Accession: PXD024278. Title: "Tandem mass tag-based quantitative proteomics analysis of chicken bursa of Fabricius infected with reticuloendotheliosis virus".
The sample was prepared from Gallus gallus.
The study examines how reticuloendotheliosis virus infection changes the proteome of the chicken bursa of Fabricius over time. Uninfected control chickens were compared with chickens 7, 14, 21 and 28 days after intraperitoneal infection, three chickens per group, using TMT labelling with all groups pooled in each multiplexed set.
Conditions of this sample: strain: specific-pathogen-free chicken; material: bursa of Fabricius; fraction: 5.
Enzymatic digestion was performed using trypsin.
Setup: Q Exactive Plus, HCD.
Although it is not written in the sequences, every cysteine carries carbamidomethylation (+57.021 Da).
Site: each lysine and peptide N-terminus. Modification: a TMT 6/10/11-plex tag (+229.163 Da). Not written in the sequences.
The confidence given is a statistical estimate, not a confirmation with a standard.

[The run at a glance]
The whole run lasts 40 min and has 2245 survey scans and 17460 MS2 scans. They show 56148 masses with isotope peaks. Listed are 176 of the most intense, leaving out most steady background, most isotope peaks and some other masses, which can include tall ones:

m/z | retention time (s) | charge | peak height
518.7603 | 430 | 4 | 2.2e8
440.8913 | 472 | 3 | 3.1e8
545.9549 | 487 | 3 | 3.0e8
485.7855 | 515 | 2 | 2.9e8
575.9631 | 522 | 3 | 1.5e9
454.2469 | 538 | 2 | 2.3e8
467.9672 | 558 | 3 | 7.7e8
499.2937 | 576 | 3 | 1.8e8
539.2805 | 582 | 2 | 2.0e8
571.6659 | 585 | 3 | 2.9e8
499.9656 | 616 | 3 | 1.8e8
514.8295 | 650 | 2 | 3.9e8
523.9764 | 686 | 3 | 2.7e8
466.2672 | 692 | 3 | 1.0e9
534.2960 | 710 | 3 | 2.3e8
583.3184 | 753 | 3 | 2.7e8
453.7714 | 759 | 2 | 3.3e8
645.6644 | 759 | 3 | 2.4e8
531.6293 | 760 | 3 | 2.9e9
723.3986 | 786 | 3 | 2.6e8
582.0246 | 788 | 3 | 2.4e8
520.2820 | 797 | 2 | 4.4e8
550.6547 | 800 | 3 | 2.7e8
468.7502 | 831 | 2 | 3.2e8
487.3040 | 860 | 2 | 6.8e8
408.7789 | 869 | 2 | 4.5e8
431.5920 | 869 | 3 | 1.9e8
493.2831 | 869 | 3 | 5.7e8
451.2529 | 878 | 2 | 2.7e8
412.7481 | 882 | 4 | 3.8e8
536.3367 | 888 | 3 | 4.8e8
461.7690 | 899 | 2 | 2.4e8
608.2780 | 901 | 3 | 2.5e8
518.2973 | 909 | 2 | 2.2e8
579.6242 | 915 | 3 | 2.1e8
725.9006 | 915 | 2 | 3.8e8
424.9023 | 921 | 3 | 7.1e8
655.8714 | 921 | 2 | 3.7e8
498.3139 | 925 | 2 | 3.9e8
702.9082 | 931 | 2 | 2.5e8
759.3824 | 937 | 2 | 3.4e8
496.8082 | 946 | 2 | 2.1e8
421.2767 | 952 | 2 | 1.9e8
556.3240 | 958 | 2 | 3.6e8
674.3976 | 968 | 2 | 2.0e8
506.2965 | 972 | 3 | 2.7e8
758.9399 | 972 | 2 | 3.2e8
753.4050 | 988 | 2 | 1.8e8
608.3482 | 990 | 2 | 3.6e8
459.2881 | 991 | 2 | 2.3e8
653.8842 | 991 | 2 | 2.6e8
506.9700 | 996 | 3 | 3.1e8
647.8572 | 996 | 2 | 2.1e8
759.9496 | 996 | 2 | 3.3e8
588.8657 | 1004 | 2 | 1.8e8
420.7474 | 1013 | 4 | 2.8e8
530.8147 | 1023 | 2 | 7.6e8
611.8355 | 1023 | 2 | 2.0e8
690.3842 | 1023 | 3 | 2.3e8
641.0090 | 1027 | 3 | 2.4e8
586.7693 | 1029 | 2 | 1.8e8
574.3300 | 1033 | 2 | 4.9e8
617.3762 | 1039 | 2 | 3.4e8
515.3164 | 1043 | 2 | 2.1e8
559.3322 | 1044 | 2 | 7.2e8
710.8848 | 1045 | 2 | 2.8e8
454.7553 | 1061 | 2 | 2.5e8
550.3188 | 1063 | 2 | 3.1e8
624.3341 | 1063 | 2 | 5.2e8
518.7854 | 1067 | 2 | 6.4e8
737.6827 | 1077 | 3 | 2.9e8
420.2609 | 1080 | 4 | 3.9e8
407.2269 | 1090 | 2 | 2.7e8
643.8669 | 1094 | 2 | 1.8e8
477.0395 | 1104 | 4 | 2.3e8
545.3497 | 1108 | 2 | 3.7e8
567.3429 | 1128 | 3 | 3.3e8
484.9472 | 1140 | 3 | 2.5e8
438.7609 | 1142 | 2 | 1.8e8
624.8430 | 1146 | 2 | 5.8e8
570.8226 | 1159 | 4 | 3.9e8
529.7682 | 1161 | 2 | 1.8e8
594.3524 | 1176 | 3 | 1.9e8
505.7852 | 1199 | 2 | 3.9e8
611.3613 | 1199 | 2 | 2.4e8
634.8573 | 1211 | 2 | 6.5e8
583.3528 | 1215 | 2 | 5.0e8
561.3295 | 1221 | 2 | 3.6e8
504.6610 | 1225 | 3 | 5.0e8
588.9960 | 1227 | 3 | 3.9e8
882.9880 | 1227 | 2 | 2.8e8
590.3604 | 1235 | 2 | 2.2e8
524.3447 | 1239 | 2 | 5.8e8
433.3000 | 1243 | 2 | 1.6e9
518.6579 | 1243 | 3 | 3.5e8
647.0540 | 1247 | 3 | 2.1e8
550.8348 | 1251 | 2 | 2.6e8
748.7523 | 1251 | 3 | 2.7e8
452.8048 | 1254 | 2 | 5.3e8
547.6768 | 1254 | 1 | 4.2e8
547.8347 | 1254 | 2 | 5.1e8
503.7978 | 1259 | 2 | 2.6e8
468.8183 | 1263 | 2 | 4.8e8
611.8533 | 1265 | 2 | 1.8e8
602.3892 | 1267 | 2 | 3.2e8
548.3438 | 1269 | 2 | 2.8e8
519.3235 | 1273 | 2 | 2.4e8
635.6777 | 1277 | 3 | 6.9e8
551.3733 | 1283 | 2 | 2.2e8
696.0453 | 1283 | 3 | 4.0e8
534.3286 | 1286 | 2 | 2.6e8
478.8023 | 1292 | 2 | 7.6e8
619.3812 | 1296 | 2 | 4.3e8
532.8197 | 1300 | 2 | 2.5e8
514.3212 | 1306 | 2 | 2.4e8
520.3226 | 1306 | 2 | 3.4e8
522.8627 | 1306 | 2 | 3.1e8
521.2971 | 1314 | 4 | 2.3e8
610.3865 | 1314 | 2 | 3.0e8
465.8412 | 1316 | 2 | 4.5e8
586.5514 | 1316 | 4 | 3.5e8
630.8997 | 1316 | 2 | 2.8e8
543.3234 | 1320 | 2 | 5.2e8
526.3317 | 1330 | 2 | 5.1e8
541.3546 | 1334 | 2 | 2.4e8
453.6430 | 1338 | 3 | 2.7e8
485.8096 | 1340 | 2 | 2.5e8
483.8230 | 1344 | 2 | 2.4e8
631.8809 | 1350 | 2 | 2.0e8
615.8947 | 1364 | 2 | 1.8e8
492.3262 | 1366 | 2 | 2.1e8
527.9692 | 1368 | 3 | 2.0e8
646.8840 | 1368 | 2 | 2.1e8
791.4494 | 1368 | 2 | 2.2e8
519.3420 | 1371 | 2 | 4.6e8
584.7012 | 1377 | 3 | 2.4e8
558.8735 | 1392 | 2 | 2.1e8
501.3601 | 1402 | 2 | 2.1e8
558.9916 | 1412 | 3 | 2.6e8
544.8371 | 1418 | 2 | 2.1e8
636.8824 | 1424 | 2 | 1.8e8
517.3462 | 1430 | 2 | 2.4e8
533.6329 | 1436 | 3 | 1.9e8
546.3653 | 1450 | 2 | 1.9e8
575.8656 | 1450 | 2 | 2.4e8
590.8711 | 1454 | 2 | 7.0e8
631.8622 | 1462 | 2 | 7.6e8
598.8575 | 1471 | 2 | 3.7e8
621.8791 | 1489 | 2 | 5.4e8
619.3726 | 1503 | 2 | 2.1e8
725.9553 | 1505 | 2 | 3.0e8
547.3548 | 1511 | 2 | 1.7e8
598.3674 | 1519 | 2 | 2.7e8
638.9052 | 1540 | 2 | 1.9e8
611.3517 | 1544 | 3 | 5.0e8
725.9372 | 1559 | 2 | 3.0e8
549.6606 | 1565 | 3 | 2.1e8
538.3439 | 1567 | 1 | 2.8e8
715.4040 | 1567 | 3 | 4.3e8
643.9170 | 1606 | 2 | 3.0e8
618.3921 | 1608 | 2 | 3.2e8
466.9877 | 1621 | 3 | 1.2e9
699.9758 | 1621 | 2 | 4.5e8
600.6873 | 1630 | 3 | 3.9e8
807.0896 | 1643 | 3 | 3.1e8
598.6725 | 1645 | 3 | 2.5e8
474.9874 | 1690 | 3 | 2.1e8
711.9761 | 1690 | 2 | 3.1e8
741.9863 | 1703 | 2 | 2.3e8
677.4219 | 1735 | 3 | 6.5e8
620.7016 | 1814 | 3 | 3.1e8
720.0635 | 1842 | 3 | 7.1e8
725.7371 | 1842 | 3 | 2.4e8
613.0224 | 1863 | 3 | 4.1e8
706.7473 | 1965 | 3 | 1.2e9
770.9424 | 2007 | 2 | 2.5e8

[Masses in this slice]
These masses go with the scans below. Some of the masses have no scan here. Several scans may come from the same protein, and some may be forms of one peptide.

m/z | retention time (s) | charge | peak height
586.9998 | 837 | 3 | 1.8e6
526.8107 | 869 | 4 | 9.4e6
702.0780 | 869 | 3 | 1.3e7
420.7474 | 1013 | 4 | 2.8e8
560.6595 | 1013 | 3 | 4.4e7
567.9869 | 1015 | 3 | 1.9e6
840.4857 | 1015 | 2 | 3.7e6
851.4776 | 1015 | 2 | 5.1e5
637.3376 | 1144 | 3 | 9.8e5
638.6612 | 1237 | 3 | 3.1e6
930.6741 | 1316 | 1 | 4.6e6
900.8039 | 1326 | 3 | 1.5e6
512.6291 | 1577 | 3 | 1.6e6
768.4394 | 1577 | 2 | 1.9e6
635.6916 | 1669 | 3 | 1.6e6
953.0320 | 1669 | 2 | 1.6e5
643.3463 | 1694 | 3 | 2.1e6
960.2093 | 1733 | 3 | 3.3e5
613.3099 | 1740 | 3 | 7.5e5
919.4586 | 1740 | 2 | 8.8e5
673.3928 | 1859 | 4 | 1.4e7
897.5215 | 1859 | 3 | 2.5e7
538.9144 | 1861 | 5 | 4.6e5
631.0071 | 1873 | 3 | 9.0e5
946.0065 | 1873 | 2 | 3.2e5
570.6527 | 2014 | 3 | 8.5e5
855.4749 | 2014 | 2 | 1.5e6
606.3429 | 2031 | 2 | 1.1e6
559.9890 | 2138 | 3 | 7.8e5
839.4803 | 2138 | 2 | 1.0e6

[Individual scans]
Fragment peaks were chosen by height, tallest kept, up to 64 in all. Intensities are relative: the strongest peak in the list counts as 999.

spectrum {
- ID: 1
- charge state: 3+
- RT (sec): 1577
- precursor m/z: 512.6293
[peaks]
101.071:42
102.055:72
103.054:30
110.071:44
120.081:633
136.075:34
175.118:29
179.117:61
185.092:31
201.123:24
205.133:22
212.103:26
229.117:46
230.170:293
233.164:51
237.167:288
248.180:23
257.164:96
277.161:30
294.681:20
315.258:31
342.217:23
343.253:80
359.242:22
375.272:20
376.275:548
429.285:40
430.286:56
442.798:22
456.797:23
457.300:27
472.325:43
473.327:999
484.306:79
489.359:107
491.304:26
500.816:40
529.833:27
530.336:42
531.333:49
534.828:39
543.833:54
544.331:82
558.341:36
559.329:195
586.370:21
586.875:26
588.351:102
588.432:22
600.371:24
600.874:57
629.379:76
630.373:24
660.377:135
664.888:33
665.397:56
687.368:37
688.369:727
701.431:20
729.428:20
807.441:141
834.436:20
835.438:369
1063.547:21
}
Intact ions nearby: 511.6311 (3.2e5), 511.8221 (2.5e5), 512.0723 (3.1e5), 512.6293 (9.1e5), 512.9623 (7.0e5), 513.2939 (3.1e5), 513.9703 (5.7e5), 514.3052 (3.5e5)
Call: LSEEFIDPK
ID confidence: 99%
From: Vang-like protein (VANGL1, A0A8V1A2W4)
Assignments:
mz,ion
102.055,E immonium
120.081,F immonium
201.123,int ID-CO
229.117,int ID
230.170,whole tag
237.167,y2^2+
294.681,y3^2+
315.258,a1
342.217,y4-H2O^2+
343.253,b1
376.275,y1
430.286,b2
473.327,y2
531.333,a3
559.329,b3
588.351,y3
660.377,a4
688.369,b4
701.431,y4
807.441,a5
835.438,b5
1063.547,b7

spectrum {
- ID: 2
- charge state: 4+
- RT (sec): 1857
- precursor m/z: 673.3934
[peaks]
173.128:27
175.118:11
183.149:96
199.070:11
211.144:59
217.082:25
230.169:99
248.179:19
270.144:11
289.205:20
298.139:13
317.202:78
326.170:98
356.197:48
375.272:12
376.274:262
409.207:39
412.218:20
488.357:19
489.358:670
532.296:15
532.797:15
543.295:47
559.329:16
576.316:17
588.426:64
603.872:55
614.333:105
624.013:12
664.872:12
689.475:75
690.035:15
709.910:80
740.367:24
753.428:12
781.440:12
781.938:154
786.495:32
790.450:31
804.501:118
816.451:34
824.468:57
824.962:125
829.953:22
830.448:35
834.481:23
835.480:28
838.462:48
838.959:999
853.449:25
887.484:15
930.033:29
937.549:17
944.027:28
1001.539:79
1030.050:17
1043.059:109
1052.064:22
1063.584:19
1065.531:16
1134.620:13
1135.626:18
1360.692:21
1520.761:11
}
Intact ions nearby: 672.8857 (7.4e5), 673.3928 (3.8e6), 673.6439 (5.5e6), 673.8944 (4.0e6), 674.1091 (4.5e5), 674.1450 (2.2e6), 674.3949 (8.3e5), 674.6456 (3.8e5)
Call: SPEAPLIIRPDSGNPLDTVLK
ID confidence: 99%
From: Nicotinamide phosphoribosyltransferase (NAMPTP1, A0A8V0Y502)
Assignments:
mz,ion
183.149,int PL-CO
199.070,int DT-H2O
211.144,int PL
217.082,int DT
230.169,whole tag
289.205,a1
298.139,int PEA
317.202,b1
326.170,int PLD
376.274,y1
489.358,y2
543.295,b3
588.426,y3
603.872,b9^2+
614.333,b4
689.475,y4
709.910,b11^2+
753.428,b12^2+
781.938,b13^2+
786.495,y5-H2O
804.501,y5
824.468,b6
829.953,b14-H2O^2+
830.448,b14-NH3^2+
838.959,b14^2+
887.484,b15^2+
937.549,b7
944.027,b16^2+
1001.539,b17^2+
1043.059,b18-H2O^2+
1052.064,b18^2+

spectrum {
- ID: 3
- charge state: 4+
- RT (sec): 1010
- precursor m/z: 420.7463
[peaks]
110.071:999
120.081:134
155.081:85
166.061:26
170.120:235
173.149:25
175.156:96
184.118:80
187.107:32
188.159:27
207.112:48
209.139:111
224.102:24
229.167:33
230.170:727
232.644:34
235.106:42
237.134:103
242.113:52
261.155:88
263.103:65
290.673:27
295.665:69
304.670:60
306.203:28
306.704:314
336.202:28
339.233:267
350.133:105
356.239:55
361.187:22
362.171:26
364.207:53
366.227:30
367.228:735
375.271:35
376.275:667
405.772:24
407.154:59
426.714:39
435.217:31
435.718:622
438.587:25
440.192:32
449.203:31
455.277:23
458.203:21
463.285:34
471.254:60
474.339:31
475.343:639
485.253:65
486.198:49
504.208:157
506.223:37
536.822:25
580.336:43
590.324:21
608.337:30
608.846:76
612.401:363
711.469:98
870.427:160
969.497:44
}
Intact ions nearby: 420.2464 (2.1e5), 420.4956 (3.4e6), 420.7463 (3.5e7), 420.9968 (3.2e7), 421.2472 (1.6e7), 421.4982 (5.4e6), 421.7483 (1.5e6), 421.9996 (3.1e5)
Call: HPGSFDVVHVK
ID confidence: 99%
From: Small ribosomal subunit protein eS4 (RPS4, P47836)
Assignments:
mz,ion
110.071,H immonium
120.081,F immonium
155.081,int PG
184.118,b1^2+
207.112,int SF-CO
209.139,int VH-CO
224.102,int PGS-H2O
230.170,whole tag
232.644,b2^2+
235.106,int SF
237.134,int VH
242.113,int PGS
261.155,b3^2+
263.103,int FD
290.673,y8^4+
295.665,b4-H2O^2+
304.670,b4^2+
306.704,y3^2+
336.202,int VVH
339.233,a1
350.133,int SFD
356.239,y4^2+
362.171,int FDV
367.228,b1
376.275,y1
405.772,y5^2+
407.154,int GSFD
426.714,b6-H2O^2+
435.718,b6^2+
438.587,y10^3+
449.203,int SFDV
463.285,y6^2+
475.343,y2
485.253,b7^2+
504.208,int PGSFD
536.822,y7^2+
580.336,y8^2+
590.324,b4-H2O
608.337,b4
608.846,y9^2+
612.401,y3
711.469,y4
870.427,b6
969.497,b7

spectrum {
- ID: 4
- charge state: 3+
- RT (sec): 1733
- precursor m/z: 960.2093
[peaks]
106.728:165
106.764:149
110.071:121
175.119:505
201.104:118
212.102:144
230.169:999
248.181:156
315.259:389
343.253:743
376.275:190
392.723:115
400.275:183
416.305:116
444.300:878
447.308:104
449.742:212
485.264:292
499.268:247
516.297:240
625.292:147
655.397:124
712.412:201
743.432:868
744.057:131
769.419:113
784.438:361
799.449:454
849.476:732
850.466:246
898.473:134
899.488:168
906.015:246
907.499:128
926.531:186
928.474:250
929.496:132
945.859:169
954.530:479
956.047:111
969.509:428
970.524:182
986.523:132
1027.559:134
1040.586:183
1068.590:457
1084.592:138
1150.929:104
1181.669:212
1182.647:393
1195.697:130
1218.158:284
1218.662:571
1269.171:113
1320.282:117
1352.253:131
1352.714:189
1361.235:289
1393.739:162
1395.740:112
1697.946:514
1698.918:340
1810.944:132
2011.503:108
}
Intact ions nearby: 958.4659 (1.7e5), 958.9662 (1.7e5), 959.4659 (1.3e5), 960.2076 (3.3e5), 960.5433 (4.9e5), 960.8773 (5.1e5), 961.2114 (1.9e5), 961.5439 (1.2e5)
Call: LTPNENAVLPDKTVESPVPMLR
ID confidence: 99%
From: 5'-3' exoribonuclease 2 (XRN2, Q5ZIP4)
Assignments:
mz,ion
175.119,y1
212.102,int PN
230.169,whole tag
315.259,a1
343.253,b1
416.305,a2
444.300,b2
499.268,y4-NH3
516.297,y4
625.292,int PNENAV
655.397,b4
712.412,y6
743.432,y11^2+
784.438,b5
799.449,y7
849.476,y13^2+
898.473,b6
906.015,y14^2+
926.531,b13^2+
954.530,precursor-NH3^3+
969.509,b7
1027.559,y9
1040.586,b15^2+
1068.590,b8
1181.669,b9
1218.158,y20^2+
1218.662,y20^2+ isotope
1393.739,b11
1697.946,y13

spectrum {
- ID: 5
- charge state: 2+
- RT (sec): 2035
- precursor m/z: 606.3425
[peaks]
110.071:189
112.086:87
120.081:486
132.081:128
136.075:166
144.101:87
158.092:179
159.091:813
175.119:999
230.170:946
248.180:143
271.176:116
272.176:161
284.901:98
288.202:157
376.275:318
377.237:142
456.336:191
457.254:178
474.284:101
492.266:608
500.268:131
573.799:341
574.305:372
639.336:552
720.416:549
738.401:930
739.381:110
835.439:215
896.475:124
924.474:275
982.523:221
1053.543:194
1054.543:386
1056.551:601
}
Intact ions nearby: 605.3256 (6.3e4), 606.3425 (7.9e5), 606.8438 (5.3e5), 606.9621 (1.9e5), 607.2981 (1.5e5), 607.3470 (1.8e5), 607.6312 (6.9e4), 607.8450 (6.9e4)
Call: FDFVWLR
ID confidence: 99%
From: Trimethyllysine dioxygenase, mitochondrial (TMLHE, Q5F4B3)
Assignments:
mz,ion
112.086,R-NH3 immonium
120.081,F immonium
158.092,y1-NH3
159.091,W immonium
175.119,y1
230.170,whole tag
271.176,y2-NH3
288.202,y2
377.237,b1
457.254,y3-NH3
474.284,y3
492.266,b2
639.336,b3
720.416,y5
738.401,b4
835.439,y6
924.474,b5

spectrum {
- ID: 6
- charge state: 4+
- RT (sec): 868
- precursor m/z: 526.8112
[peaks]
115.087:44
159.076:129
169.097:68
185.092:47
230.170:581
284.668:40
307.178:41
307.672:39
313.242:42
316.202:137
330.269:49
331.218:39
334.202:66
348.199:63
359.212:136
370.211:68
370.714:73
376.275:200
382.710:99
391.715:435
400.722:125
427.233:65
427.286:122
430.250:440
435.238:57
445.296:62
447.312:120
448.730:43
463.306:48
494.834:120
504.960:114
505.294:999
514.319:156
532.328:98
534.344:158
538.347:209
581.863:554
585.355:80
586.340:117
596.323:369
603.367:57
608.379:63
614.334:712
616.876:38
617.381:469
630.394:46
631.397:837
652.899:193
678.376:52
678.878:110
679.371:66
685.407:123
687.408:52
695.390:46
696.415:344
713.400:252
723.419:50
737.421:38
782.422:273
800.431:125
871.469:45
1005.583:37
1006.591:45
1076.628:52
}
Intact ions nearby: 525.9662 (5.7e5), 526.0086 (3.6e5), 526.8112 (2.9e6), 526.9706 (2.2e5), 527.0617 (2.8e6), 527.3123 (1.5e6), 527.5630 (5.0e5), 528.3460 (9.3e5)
Call: EAPSVSAASSKPSAK
ID confidence: 99%
From: DNA polymerase delta subunit 3 (POLD3, Q5ZK28)
Assignments:
mz,ion
159.076,int SA
169.097,int AP
185.092,int PS
230.170,whole tag
316.202,y4^2+
331.218,a1
359.212,b1
376.275,y1
427.286,int SK-H2O
430.250,b2
445.296,int SK
447.312,y2
494.834,y5^2+
514.319,int SSK-H2O
532.328,int SSK
534.344,y3
538.347,y6^2+
581.863,y7^2+
586.340,a4
596.323,b4-H2O
603.367,int ASSK
608.379,y8-H2O^2+
614.334,b4
617.381,y8^2+
631.397,y4
652.899,y9^2+
685.407,a5
687.408,y10-H2O^2+
695.390,b5-H2O
696.415,y10^2+
713.400,b5
737.421,b11^2+
782.422,b6-H2O
800.431,b6
871.469,b7

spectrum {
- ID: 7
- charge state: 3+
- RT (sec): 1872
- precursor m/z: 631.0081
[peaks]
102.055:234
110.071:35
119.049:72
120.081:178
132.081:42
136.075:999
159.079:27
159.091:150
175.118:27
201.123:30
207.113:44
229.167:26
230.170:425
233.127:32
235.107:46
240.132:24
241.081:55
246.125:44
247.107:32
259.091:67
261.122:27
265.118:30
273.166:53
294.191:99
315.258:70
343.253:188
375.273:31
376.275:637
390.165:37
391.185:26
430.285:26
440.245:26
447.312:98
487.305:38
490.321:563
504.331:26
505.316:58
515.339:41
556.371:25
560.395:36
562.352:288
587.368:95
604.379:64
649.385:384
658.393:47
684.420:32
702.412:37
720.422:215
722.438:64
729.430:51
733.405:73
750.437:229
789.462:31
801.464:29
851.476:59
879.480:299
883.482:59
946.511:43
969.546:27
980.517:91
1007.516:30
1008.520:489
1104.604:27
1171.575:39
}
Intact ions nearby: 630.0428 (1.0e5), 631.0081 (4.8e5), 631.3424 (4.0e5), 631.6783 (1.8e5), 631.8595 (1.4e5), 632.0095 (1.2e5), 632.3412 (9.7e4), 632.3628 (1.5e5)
Call: IFPYEEYASWK
ID confidence: 99%
From: TGF-beta receptor type-2 (TGFBR2, Q90999)
Assignments:
mz,ion
102.055,E immonium
120.081,F immonium
136.075,Y immonium
159.091,W immonium
207.113,int YA-CO
230.170,whole tag
233.127,int PY-CO
235.107,int YA
241.081,int EE-H2O
259.091,int EE
261.122,int PY
273.166,y2-NH3^2+
315.258,a1
343.253,b1
376.275,y1
390.165,int PYE
490.321,b2
562.352,y2
587.368,b3
649.385,y3
702.412,y4-H2O
720.422,y4
722.438,a4
750.437,b4
879.480,b5
883.482,y5
1008.520,b6
1171.575,b7

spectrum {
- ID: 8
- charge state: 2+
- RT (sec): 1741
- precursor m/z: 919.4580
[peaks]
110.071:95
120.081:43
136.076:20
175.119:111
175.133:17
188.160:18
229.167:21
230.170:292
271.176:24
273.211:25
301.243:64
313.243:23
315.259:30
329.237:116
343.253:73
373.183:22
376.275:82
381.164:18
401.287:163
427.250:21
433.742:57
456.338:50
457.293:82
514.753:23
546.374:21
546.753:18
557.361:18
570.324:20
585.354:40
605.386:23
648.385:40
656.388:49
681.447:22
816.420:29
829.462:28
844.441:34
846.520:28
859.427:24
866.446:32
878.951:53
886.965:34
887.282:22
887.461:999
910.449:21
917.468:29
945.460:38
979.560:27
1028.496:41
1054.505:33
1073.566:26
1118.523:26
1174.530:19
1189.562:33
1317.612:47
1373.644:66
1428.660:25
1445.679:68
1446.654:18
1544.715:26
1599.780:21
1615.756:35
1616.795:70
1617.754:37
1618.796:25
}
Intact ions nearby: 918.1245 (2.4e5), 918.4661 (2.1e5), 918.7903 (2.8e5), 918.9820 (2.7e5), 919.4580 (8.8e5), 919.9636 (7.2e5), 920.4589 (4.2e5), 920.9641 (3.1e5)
Call: VQQACEM(ox)VMDILR
ID confidence: 90%
Other possibilities: VQQACEMVM(ox)DILR, 10%
From: Far upstream element-binding protein 2 (KHSRP, Q8UVD9)
Assignments for the first candidate:
mz,ion
175.119,y1
230.170,whole tag
271.176,y2-NH3
301.243,a1
329.237,b1
401.287,y3
457.293,b2
557.361,a3
585.354,b3
656.388,b4
816.420,b5
829.462,y7-CH4SO
887.461,precursor-CH4SO^2+
910.449,precursor-H2O^2+
917.468,a6
945.460,b6
1028.496,b7-CH4SO
1118.523,y9-CH4SO
1174.530,b8-NH3
1189.562,y10-CH4SO
1445.679,y12-CH4SO

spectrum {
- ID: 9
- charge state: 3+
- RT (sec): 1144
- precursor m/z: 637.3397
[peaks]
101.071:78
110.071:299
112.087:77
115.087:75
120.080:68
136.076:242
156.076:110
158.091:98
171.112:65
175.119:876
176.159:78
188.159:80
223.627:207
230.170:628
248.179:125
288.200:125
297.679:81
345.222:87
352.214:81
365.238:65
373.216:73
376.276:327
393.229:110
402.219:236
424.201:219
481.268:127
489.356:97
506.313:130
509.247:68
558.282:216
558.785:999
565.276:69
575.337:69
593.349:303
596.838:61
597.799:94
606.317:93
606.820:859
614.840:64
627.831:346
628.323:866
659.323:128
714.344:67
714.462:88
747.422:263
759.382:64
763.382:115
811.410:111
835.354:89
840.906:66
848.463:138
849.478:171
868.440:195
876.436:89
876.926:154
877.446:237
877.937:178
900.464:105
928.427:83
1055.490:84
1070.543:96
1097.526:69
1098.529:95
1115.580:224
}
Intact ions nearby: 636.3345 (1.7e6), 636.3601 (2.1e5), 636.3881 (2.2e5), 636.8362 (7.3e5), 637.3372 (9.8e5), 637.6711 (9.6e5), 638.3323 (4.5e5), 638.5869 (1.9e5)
Call: YLSPGPTLQYDRDR
ID confidence: 55%
From: Vang-like protein (VANGL1, A0A8V1A2W4), if the peptide is right
Assignments:
mz,ion
101.071,Q immonium
112.087,R-NH3 immonium
136.076,Y immonium
158.091,y1-NH3
175.119,y1
223.627,y3^2+
230.170,whole tag
365.238,a1
393.229,b1
506.313,b2
575.337,b3-H2O
593.349,b3
659.323,y11^2+
747.422,b5
759.382,y13^2+
835.354,y6-NH3
868.440,b13^2+

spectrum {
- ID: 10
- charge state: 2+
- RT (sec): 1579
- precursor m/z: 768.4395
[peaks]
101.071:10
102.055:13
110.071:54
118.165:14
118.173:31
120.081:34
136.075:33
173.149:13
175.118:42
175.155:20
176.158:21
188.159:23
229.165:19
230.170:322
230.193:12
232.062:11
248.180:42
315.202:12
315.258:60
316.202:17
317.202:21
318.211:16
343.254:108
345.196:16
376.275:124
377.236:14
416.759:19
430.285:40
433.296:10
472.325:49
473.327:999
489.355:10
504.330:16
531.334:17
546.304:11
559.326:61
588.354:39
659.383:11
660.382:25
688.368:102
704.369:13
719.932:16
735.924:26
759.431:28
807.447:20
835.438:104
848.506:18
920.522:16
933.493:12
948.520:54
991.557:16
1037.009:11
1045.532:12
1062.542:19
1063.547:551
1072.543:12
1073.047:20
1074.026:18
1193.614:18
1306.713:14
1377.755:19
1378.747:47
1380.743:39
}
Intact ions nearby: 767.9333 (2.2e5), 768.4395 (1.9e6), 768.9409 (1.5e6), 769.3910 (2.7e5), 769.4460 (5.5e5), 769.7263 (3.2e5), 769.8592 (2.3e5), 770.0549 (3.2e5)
Same neutral mass as scan 1, at another charge and at about the same time. Recurring here: that scan's b2, b3, b4, b5, b7, y1, y2 and y3.
Call: LSEEFIDPK
ID confidence: 99%
From: Vang-like protein (VANGL1, A0A8V1A2W4)
Assignments:
mz,ion
102.055,E immonium
120.081,F immonium
230.170,whole tag
315.258,a1
343.254,b1
376.275,y1
430.285,b2
473.327,y2
531.334,a3
559.326,b3
588.354,y3
688.368,b4
759.431,precursor-H2O^2+
807.447,a5
835.438,b5
848.506,y5
920.522,a6
948.520,b6
1045.532,b7-H2O
1063.547,b7
1193.614,y8

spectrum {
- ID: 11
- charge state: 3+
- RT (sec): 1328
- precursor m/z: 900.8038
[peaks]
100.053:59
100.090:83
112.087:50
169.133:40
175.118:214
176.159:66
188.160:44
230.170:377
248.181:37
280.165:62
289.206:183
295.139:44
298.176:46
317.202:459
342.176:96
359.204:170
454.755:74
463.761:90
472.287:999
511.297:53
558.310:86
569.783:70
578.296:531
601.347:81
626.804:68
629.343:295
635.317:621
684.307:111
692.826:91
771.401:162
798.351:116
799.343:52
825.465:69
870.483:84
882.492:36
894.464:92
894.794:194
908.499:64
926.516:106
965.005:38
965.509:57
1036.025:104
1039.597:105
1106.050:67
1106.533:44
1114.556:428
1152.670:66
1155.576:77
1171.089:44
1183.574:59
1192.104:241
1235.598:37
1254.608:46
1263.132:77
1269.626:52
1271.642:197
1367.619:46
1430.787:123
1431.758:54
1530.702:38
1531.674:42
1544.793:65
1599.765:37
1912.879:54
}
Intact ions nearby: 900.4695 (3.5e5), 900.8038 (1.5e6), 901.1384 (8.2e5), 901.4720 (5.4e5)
Call: no peptide assigned

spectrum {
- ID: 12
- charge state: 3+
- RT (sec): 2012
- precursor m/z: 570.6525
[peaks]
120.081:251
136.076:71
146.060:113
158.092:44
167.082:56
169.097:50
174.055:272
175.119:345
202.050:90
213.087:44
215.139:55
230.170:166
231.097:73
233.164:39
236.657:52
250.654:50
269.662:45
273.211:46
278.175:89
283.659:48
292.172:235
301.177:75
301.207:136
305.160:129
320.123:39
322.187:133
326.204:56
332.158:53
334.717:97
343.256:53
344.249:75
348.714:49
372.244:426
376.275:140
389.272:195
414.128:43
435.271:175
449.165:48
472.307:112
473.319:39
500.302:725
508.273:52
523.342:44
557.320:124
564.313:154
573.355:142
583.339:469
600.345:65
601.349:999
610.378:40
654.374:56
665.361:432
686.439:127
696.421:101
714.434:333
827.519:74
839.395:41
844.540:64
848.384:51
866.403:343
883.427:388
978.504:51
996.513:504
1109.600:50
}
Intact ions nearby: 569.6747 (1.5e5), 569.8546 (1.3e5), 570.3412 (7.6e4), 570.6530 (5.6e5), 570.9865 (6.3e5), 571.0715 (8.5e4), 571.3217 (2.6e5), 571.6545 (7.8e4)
Call: AAQTLLW(diox)TELFR
ID confidence: 90%
From: NADH dehydrogenase [ubiquinone] iron-sulfur protein 8, mitochondrial (NDUFS8, A0A8V0ZIP4)
Assignments:
mz,ion
120.081,F immonium
158.092,y1-NH3
175.119,y1
213.087,int TE-H2O
215.139,int TL
230.170,whole tag
231.097,int TE
273.211,a1
301.207,b1
305.160,y2-NH3
320.123,int W(diox)T
322.187,y2
332.158,int LW(diox)
344.249,a2
372.244,b2
435.271,y3
449.165,int W(diox)TE
472.307,a3
500.302,b3
564.313,y4
573.355,a4
583.339,b4-H2O
601.349,b4
665.361,y5
686.439,a5
696.421,b5-H2O
714.434,b5
827.519,b6
866.403,y6-NH3
883.427,y6
978.504,y7-H2O
996.513,y7
1109.600,y8

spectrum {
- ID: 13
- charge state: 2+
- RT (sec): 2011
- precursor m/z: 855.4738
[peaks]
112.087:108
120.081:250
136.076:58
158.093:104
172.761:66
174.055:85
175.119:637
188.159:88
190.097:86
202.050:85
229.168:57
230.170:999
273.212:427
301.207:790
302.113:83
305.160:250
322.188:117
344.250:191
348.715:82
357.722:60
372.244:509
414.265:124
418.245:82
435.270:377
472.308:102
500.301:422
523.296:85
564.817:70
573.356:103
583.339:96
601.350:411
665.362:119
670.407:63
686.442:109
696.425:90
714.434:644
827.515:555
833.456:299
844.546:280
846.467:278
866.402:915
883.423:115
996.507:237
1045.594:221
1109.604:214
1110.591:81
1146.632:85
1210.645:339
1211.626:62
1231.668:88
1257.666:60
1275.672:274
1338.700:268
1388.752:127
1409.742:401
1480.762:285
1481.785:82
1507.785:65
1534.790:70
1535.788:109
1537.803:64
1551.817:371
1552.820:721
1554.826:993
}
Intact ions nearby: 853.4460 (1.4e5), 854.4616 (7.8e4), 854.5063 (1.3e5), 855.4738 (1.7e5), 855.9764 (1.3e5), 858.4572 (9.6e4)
The same neutral mass as scan 12, at another charge and at about the same time. The peaks in common include that scan's b6, y1, y2, y3, y5, y6, y7 and y8.
Call: AAQTLLW(diox)TELFR
ID confidence: 90%
From: NADH dehydrogenase [ubiquinone] iron-sulfur protein 8, mitochondrial (NDUFS8, A0A8V0ZIP4)
Assignments:
mz,ion
112.087,R-NH3 immonium
120.081,F immonium
158.093,y1-NH3
175.119,y1
230.170,whole tag
273.212,a1
301.207,b1
305.160,y2-NH3
322.188,y2
344.250,a2
372.244,b2
418.245,y3-NH3
435.270,y3
472.308,a3
500.301,b3
573.356,a4
583.339,b4-H2O
601.350,b4
665.362,y5
686.442,a5
696.425,b5-H2O
714.434,b5
827.515,b6
846.467,precursor-H2O^2+
866.402,y6-NH3
883.423,y6
996.507,y7
1045.594,b7
1109.604,y8
1146.632,b8
1210.645,y9
1257.666,b9-H2O
1275.672,b9
1338.700,y10
1388.752,b10
1409.742,y11

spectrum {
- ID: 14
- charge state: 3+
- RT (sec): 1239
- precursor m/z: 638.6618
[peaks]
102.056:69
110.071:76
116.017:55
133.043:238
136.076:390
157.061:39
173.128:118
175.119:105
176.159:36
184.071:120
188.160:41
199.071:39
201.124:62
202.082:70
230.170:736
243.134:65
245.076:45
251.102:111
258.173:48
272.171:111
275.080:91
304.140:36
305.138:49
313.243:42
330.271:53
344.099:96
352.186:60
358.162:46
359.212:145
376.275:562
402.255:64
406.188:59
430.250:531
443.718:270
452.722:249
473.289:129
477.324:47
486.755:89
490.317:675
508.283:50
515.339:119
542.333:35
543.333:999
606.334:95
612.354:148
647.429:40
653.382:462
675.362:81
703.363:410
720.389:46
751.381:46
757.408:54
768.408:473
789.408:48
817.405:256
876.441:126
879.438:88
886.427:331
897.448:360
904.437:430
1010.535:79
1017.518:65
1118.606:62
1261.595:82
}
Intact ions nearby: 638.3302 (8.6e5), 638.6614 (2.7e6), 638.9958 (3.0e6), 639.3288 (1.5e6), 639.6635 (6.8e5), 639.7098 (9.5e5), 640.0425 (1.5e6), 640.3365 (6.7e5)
Call: EAICNSLEDYNK
ID confidence: 99%
From: Vacuolar protein sorting-associated protein 18 homolog (VPS18, A0A8V0ZV73)
Assignments:
mz,ion
102.056,E immonium
133.043,C(cam) immonium
136.076,Y immonium
173.128,int SL-CO
184.071,int NS-H2O
201.124,int SL
202.082,int NS
230.170,whole tag
243.134,int LE
245.076,int ED
275.080,int CN
358.162,int LED
359.212,b1
376.275,y1
402.255,a2
430.250,b2
473.289,y2-NH3
490.317,y2
515.339,a3
543.333,b3
653.382,y3
703.363,b4
751.381,y4-NH3
768.408,y4
789.408,a5
817.405,b5
876.441,a6
879.438,y5-H2O
886.427,b6-H2O
897.448,y5
904.437,b6
1010.535,y6
1017.518,b7
1261.595,b9

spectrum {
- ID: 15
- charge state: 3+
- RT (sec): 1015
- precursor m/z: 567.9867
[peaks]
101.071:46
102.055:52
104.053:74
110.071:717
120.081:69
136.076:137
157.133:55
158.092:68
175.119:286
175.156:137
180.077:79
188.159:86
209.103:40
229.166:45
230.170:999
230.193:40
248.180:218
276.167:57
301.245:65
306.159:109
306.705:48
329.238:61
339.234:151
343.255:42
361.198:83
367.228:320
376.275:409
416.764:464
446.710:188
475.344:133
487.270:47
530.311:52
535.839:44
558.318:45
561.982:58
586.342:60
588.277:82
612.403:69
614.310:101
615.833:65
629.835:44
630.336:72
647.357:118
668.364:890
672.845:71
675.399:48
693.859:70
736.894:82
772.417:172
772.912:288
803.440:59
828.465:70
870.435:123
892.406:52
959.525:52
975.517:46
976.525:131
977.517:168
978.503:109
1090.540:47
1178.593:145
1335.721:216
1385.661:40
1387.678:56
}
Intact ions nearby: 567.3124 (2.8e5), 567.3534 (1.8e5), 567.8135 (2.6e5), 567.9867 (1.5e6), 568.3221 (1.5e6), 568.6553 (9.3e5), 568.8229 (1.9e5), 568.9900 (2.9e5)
Compared with scan 3, the neutral mass is about 21.98 Da heavier. Recurring here: scan 3's b1, y1, y2, y3 and y3^2+. Shifted by that mass, divided by the ion's charge: that scan's b6 to 892.406, b6^2+ to 446.710.
Call: HPGSFDVVHVK and a sodium ion in place of a proton (+21.982 Da), position not fixed by the fragments
ID confidence: 90%
From: Small ribosomal subunit protein eS4 (RPS4, P47836)
Assignments:
mz,ion
110.071,H immonium
120.081,F immonium
230.170,whole tag
306.705,y3^2+
339.234,a1
367.228,b1
376.275,y1
446.710,b6^2+
475.344,y2
561.982,precursor-H2O^3+
612.403,y3
614.310,b9^2+
668.364,y10^2+
892.406,b6
1090.540,b8
1335.721,y10

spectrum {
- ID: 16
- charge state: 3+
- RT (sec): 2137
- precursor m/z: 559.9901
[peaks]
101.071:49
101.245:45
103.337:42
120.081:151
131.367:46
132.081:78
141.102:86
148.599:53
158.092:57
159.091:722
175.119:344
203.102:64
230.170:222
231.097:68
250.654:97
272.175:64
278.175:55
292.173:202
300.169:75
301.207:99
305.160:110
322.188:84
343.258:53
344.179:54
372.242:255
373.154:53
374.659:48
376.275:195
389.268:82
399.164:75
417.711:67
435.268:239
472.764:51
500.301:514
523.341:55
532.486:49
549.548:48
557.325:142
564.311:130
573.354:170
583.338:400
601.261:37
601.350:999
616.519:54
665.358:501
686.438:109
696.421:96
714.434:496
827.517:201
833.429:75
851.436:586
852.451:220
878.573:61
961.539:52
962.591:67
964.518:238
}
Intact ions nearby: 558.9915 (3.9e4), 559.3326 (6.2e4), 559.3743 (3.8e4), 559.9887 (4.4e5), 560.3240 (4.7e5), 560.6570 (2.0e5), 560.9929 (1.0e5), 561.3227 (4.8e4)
Relative to scan 13, the neutral mass is about 31.98 Da lighter. Shared peaks include scan 13's b3, b4, b5, b6, y1, y2, y3 and y5. Shifted by that mass: scan 13's y6 to 851.436, y7 to 964.518.
Call: AAQTLLWTELFR
ID confidence: 99%
From: NADH dehydrogenase [ubiquinone] iron-sulfur protein 8, mitochondrial (NDUFS8, A0A8V0ZIP4)
Assignments:
mz,ion
101.071,Q immonium
120.081,F immonium
158.092,y1-NH3
159.091,W immonium
175.119,y1
203.102,int TE-CO
230.170,whole tag
231.097,int TE
272.175,int LW-CO
300.169,int LW
301.207,b1
305.160,y2-NH3
322.188,y2
344.179,int TEL
372.242,b2
417.711,y6-NH3^2+
435.268,y3
500.301,b3
564.311,y4
573.354,a4
583.338,b4-H2O
601.350,b4
665.358,y5
686.438,a5
696.421,b5-H2O
714.434,b5
827.517,b6
833.429,y6-H2O
851.436,y6
964.518,y7

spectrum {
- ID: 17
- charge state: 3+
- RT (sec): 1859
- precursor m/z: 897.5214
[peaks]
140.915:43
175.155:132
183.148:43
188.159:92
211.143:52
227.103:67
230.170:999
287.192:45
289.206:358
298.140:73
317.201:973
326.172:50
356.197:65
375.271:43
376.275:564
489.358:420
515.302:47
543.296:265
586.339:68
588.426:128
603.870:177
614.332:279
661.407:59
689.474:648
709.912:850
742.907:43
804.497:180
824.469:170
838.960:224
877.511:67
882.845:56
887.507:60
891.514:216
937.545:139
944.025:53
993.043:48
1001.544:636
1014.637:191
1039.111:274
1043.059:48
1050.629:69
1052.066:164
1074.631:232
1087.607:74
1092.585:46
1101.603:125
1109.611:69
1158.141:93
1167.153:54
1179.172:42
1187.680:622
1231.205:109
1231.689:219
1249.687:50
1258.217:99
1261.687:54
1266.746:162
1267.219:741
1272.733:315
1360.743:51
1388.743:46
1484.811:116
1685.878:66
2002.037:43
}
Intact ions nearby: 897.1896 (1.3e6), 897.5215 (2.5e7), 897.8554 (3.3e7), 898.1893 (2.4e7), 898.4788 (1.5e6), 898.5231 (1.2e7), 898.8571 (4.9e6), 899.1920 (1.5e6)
The same neutral mass as scan 2, in a different charge state and at about the same time. Shared peaks include scan 2's b16^2+, b17^2+, b18^2+, y1, y2, y3, y4 and y5.
Call: SPEAPLIIRPDSGNPLDTVLK
ID confidence: 99%
From: Nicotinamide phosphoribosyltransferase (NAMPTP1, A0A8V0Y502)
Assignments:
mz,ion
183.148,int PL-CO
211.143,int PL
227.103,int PE
230.170,whole tag
289.206,a1
298.140,int PEA
317.201,b1
326.172,int PLD
376.275,y1
489.358,y2
515.302,a3
543.296,b3
586.339,a4
588.426,y3
603.870,b9^2+
614.332,b4
689.474,y4
709.912,b11^2+
742.907,y12^2+
804.497,y5
824.469,b6
838.960,b14^2+
891.514,precursor-H2O^3+
937.545,b7
944.025,b16^2+
1001.544,b17^2+
1014.637,y7
1039.111,y17^2+
1043.059,b18-H2O^2+
1050.629,b8
1052.066,b18^2+
1074.631,y18^2+
1092.585,b19-H2O^2+
1101.603,b19^2+
1158.141,b20^2+
1179.172,y20-NH3^2+
1187.680,y20^2+
1272.733,y10
1484.811,y12

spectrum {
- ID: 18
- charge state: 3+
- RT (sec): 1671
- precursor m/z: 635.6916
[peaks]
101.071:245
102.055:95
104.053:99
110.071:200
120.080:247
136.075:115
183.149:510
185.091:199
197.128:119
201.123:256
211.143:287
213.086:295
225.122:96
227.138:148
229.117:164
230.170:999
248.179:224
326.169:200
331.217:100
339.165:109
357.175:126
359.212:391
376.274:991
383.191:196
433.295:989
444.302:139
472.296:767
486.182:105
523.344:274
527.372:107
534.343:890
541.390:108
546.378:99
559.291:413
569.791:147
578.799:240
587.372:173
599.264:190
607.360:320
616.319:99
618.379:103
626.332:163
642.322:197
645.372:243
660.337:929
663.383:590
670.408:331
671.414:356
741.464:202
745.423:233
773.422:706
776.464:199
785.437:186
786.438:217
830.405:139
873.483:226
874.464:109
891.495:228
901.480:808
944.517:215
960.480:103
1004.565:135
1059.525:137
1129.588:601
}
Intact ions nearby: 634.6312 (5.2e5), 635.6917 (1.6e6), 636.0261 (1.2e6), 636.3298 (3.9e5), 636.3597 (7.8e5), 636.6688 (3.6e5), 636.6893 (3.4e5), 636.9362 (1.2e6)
Call: VN(deam)DTIQIDLETGK
ID confidence: 95%
From: Small ribosomal subunit protein eS4 (RPS4, P47836)
Assignments:
mz,ion
101.071,Q immonium
102.055,E immonium
201.123,int ID-CO
229.117,int ID
230.170,whole tag
357.175,int QID
376.274,y1
433.295,y2
534.343,y3
559.291,b3
642.322,b4-H2O
645.372,y4-H2O
660.337,b4
663.383,y4
745.423,a5
773.422,b5
776.464,y5
873.483,y6-H2O
874.464,y6-NH3
891.495,y6
901.480,b6
1129.588,b8

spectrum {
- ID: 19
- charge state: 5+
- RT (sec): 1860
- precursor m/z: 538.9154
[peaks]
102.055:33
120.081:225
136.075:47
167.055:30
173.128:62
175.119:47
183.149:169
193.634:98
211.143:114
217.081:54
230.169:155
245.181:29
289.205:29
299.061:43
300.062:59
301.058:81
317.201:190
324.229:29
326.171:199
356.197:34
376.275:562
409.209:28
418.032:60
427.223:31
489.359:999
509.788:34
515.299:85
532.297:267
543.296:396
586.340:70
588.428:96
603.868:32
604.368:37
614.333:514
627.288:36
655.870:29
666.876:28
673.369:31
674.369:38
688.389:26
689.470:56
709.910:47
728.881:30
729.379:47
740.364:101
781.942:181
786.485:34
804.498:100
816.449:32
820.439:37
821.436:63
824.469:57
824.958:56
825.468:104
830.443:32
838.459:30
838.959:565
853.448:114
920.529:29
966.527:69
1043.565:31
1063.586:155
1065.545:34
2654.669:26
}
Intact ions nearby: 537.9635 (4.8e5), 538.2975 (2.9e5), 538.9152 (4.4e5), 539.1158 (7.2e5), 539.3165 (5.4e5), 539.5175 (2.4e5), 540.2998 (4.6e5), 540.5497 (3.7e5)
Same neutral mass as scan 17, in a different charge state and at about the same time. The peaks in common include that scan's b9^2+, b11^2+, b14^2+, y1, y2, y3, y4 and y5.
Call: SPEAPLIIRPDSGNPLDTVLK
ID confidence: 99%
From: Nicotinamide phosphoribosyltransferase (NAMPTP1, A0A8V0Y502)
Assignments:
mz,ion
102.055,E immonium
183.149,int PL-CO
211.143,int PL
217.081,int DT
230.169,whole tag
245.181,y2^2+
289.205,a1
317.201,b1
324.229,int PLI
326.171,int PLD
376.275,y1
489.359,y2
515.299,a3
543.296,b3
586.340,a4
588.428,y3
603.868,b9^2+
604.368,b9^2+ isotope
614.333,b4
689.470,y4
709.910,b11^2+
781.942,b13^2+
786.485,y5-H2O
804.498,y5
824.469,b6
830.443,b14-NH3^2+
838.959,b14^2+

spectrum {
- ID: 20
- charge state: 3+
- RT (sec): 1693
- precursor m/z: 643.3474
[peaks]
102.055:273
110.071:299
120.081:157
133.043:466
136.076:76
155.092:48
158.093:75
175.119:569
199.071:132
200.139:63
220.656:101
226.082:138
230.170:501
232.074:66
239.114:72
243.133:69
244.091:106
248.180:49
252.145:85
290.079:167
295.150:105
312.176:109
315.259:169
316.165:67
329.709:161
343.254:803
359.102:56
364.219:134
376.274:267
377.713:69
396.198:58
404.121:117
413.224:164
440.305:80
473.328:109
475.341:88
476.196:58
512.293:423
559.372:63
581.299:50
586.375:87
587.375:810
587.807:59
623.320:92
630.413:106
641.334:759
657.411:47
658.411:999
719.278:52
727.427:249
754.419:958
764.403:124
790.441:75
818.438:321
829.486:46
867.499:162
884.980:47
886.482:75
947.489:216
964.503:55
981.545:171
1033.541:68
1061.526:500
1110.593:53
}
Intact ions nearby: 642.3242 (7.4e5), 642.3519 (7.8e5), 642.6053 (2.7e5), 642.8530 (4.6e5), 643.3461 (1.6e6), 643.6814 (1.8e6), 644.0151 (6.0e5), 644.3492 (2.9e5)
Call: LPFACENIIEVTHR
ID confidence: 99%
From: tRNA (adenine(58)-N(1))-methyltransferase (TRMT61B, A0A8V0Z9V7)
Assignments:
mz,ion
102.055,E immonium
110.071,H immonium
120.081,F immonium
133.043,C(cam) immonium
158.093,y1-NH3
175.119,y1
226.082,int EN-H2O
230.170,whole tag
232.074,int AC
239.114,int TH
243.133,int IE
244.091,int EN
290.079,int CE
295.150,y2-NH3
312.176,y2
315.259,a1
316.165,int PFA
343.254,b1
377.713,y6^2+
396.198,y3-NH3
404.121,int CEN
413.224,y3
440.305,b2
476.196,int PFAC
512.293,y4
587.375,b3
623.320,y5-H2O
630.413,a4
641.334,y5
658.411,b4
719.278,int PFACEN
754.419,y6
790.441,a5
818.438,b5
867.499,y7
947.489,b6
981.545,y8
1061.526,b7
1110.593,y9

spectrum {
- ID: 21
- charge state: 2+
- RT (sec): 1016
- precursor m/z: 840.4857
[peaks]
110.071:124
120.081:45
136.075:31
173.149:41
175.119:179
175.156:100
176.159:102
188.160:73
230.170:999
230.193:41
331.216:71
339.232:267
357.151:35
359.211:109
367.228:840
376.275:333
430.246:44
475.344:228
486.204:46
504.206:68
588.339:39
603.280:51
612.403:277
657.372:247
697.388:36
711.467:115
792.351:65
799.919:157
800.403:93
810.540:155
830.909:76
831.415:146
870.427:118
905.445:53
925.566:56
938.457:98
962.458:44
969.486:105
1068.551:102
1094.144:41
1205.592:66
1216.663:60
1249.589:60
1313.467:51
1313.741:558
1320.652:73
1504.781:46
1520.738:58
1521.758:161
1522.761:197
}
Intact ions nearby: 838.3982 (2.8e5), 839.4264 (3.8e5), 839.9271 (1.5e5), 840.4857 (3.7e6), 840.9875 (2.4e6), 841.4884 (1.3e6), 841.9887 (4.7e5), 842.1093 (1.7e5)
Same neutral mass as scan 3, at another charge and at about the same time. The peaks in common include that scan's b1, b6, b7, y1, y2, y3 and y4.
Call: HPGSFDVVHVK
ID confidence: 99%
From: Small ribosomal subunit protein eS4 (RPS4, P47836)
Assignments:
mz,ion
110.071,H immonium
120.081,F immonium
230.170,whole tag
339.232,a1
367.228,b1
376.275,y1
475.344,y2
504.206,int PGSFD
603.280,int PGSFDV
612.403,y3
657.372,y10^2+
711.467,y4
810.540,y5
870.427,b6
925.566,y6
969.486,b7
1068.551,b8
1313.741,y10

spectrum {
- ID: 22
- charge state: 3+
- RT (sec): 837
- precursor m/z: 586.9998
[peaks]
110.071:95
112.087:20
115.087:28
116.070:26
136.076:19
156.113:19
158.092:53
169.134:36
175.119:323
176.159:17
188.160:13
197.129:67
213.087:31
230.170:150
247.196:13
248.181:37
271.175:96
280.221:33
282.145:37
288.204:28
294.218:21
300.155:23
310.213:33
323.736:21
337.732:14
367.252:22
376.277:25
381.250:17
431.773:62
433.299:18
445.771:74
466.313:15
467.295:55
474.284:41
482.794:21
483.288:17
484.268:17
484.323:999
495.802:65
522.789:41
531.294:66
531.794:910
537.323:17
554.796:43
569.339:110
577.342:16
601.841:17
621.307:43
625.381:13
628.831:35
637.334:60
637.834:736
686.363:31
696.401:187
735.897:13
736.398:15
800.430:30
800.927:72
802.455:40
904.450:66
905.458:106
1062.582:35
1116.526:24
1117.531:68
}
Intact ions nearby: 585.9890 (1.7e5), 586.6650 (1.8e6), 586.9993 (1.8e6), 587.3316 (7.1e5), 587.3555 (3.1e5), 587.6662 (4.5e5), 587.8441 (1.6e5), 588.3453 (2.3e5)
Call: KSSEGDPDPVLR via the M+1 peak
ID confidence: 99%
From: Probable ATP-dependent RNA helicase DHX35 (DHX35, A0A8V0ZUF1)
Assignments:
mz,ion
112.087,R-NH3 immonium
158.092,y1-NH3
169.134,int PV-CO
175.119,y1
197.129,int PV
213.087,int DP
230.170,whole tag
271.175,y2-NH3
288.204,y2
294.218,b1^2+
310.213,int PVL
337.732,b2^2+
381.250,b3^2+
445.771,b4^2+
466.313,y4-H2O
467.295,y4-NH3
474.284,b5^2+
484.323,y4
522.789,b6-H2O^2+
531.794,b6^2+
628.831,b8-H2O^2+
637.834,b8^2+
686.363,b9^2+
696.401,y6
735.897,b10^2+
736.398,b10^2+ isotope
1062.582,b6

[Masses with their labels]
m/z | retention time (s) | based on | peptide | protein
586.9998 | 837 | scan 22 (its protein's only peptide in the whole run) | KSSEGDPDPVLR via the M+1 peak | DHX35 (rests on one peptide)
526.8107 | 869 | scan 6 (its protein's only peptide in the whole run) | EAPSVSAASSKPSAK | POLD3 (rests on one peptide)
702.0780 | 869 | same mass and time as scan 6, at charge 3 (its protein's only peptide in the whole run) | EAPSVSAASSKPSAK | POLD3 (rests on one peptide)
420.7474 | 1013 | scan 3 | HPGSFDVVHVK | RPS4
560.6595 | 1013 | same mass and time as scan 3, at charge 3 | HPGSFDVVHVK | RPS4
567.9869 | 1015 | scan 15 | HPGSFDVVHVK, carrying a sodium ion in place of a proton (+21.982 Da) at an undetermined site | RPS4
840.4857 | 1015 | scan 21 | HPGSFDVVHVK | RPS4
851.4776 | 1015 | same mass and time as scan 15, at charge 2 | HPGSFDVVHVK with a sodium ion in place of a proton (+21.982 Da) (unlocalised) | RPS4
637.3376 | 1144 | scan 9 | YLSPGPTLQYDRDR (uncertain) | VANGL1, if the peptide is right
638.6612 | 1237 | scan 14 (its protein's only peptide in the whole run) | EAICNSLEDYNK | VPS18 (rests on one peptide)
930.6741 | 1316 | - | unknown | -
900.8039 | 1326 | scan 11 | unknown | -
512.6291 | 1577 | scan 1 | LSEEFIDPK | VANGL1
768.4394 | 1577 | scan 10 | LSEEFIDPK | VANGL1
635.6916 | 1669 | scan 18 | VN(deam)DTIQIDLETGK | RPS4
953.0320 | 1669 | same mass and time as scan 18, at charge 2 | VN(deam)DTIQIDLETGK | RPS4
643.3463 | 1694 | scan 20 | LPFACENIIEVTHR | TRMT61B
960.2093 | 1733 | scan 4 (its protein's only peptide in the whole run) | LTPNENAVLPDKTVESPVPMLR | XRN2 (rests on one peptide)
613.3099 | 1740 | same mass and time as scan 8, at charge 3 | VQQACEM(ox)VMDILR (site uncertain) | KHSRP
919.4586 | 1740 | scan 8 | VQQACEM(ox)VMDILR (site uncertain) | KHSRP
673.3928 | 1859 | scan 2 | SPEAPLIIRPDSGNPLDTVLK | NAMPTP1
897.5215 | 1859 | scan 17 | SPEAPLIIRPDSGNPLDTVLK | NAMPTP1
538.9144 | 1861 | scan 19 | SPEAPLIIRPDSGNPLDTVLK | NAMPTP1
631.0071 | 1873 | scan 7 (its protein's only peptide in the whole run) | IFPYEEYASWK | TGFBR2 (rests on one peptide)
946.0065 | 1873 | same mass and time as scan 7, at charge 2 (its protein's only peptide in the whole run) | IFPYEEYASWK | TGFBR2 (rests on one peptide)
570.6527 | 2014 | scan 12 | AAQTLLW(diox)TELFR | NDUFS8
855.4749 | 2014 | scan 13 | AAQTLLW(diox)TELFR | NDUFS8
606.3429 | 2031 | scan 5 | FDFVWLR | TMLHE
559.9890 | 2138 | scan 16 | AAQTLLWTELFR | NDUFS8
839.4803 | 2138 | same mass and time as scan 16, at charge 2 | AAQTLLWTELFR | NDUFS8

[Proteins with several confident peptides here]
- Scans 3, 15, 18 and 21: 2 peptides of Small ribosomal subunit protein eS4 (RPS4, P47836). These scans cover residues 156-168 and 201-211 of its 263 residues.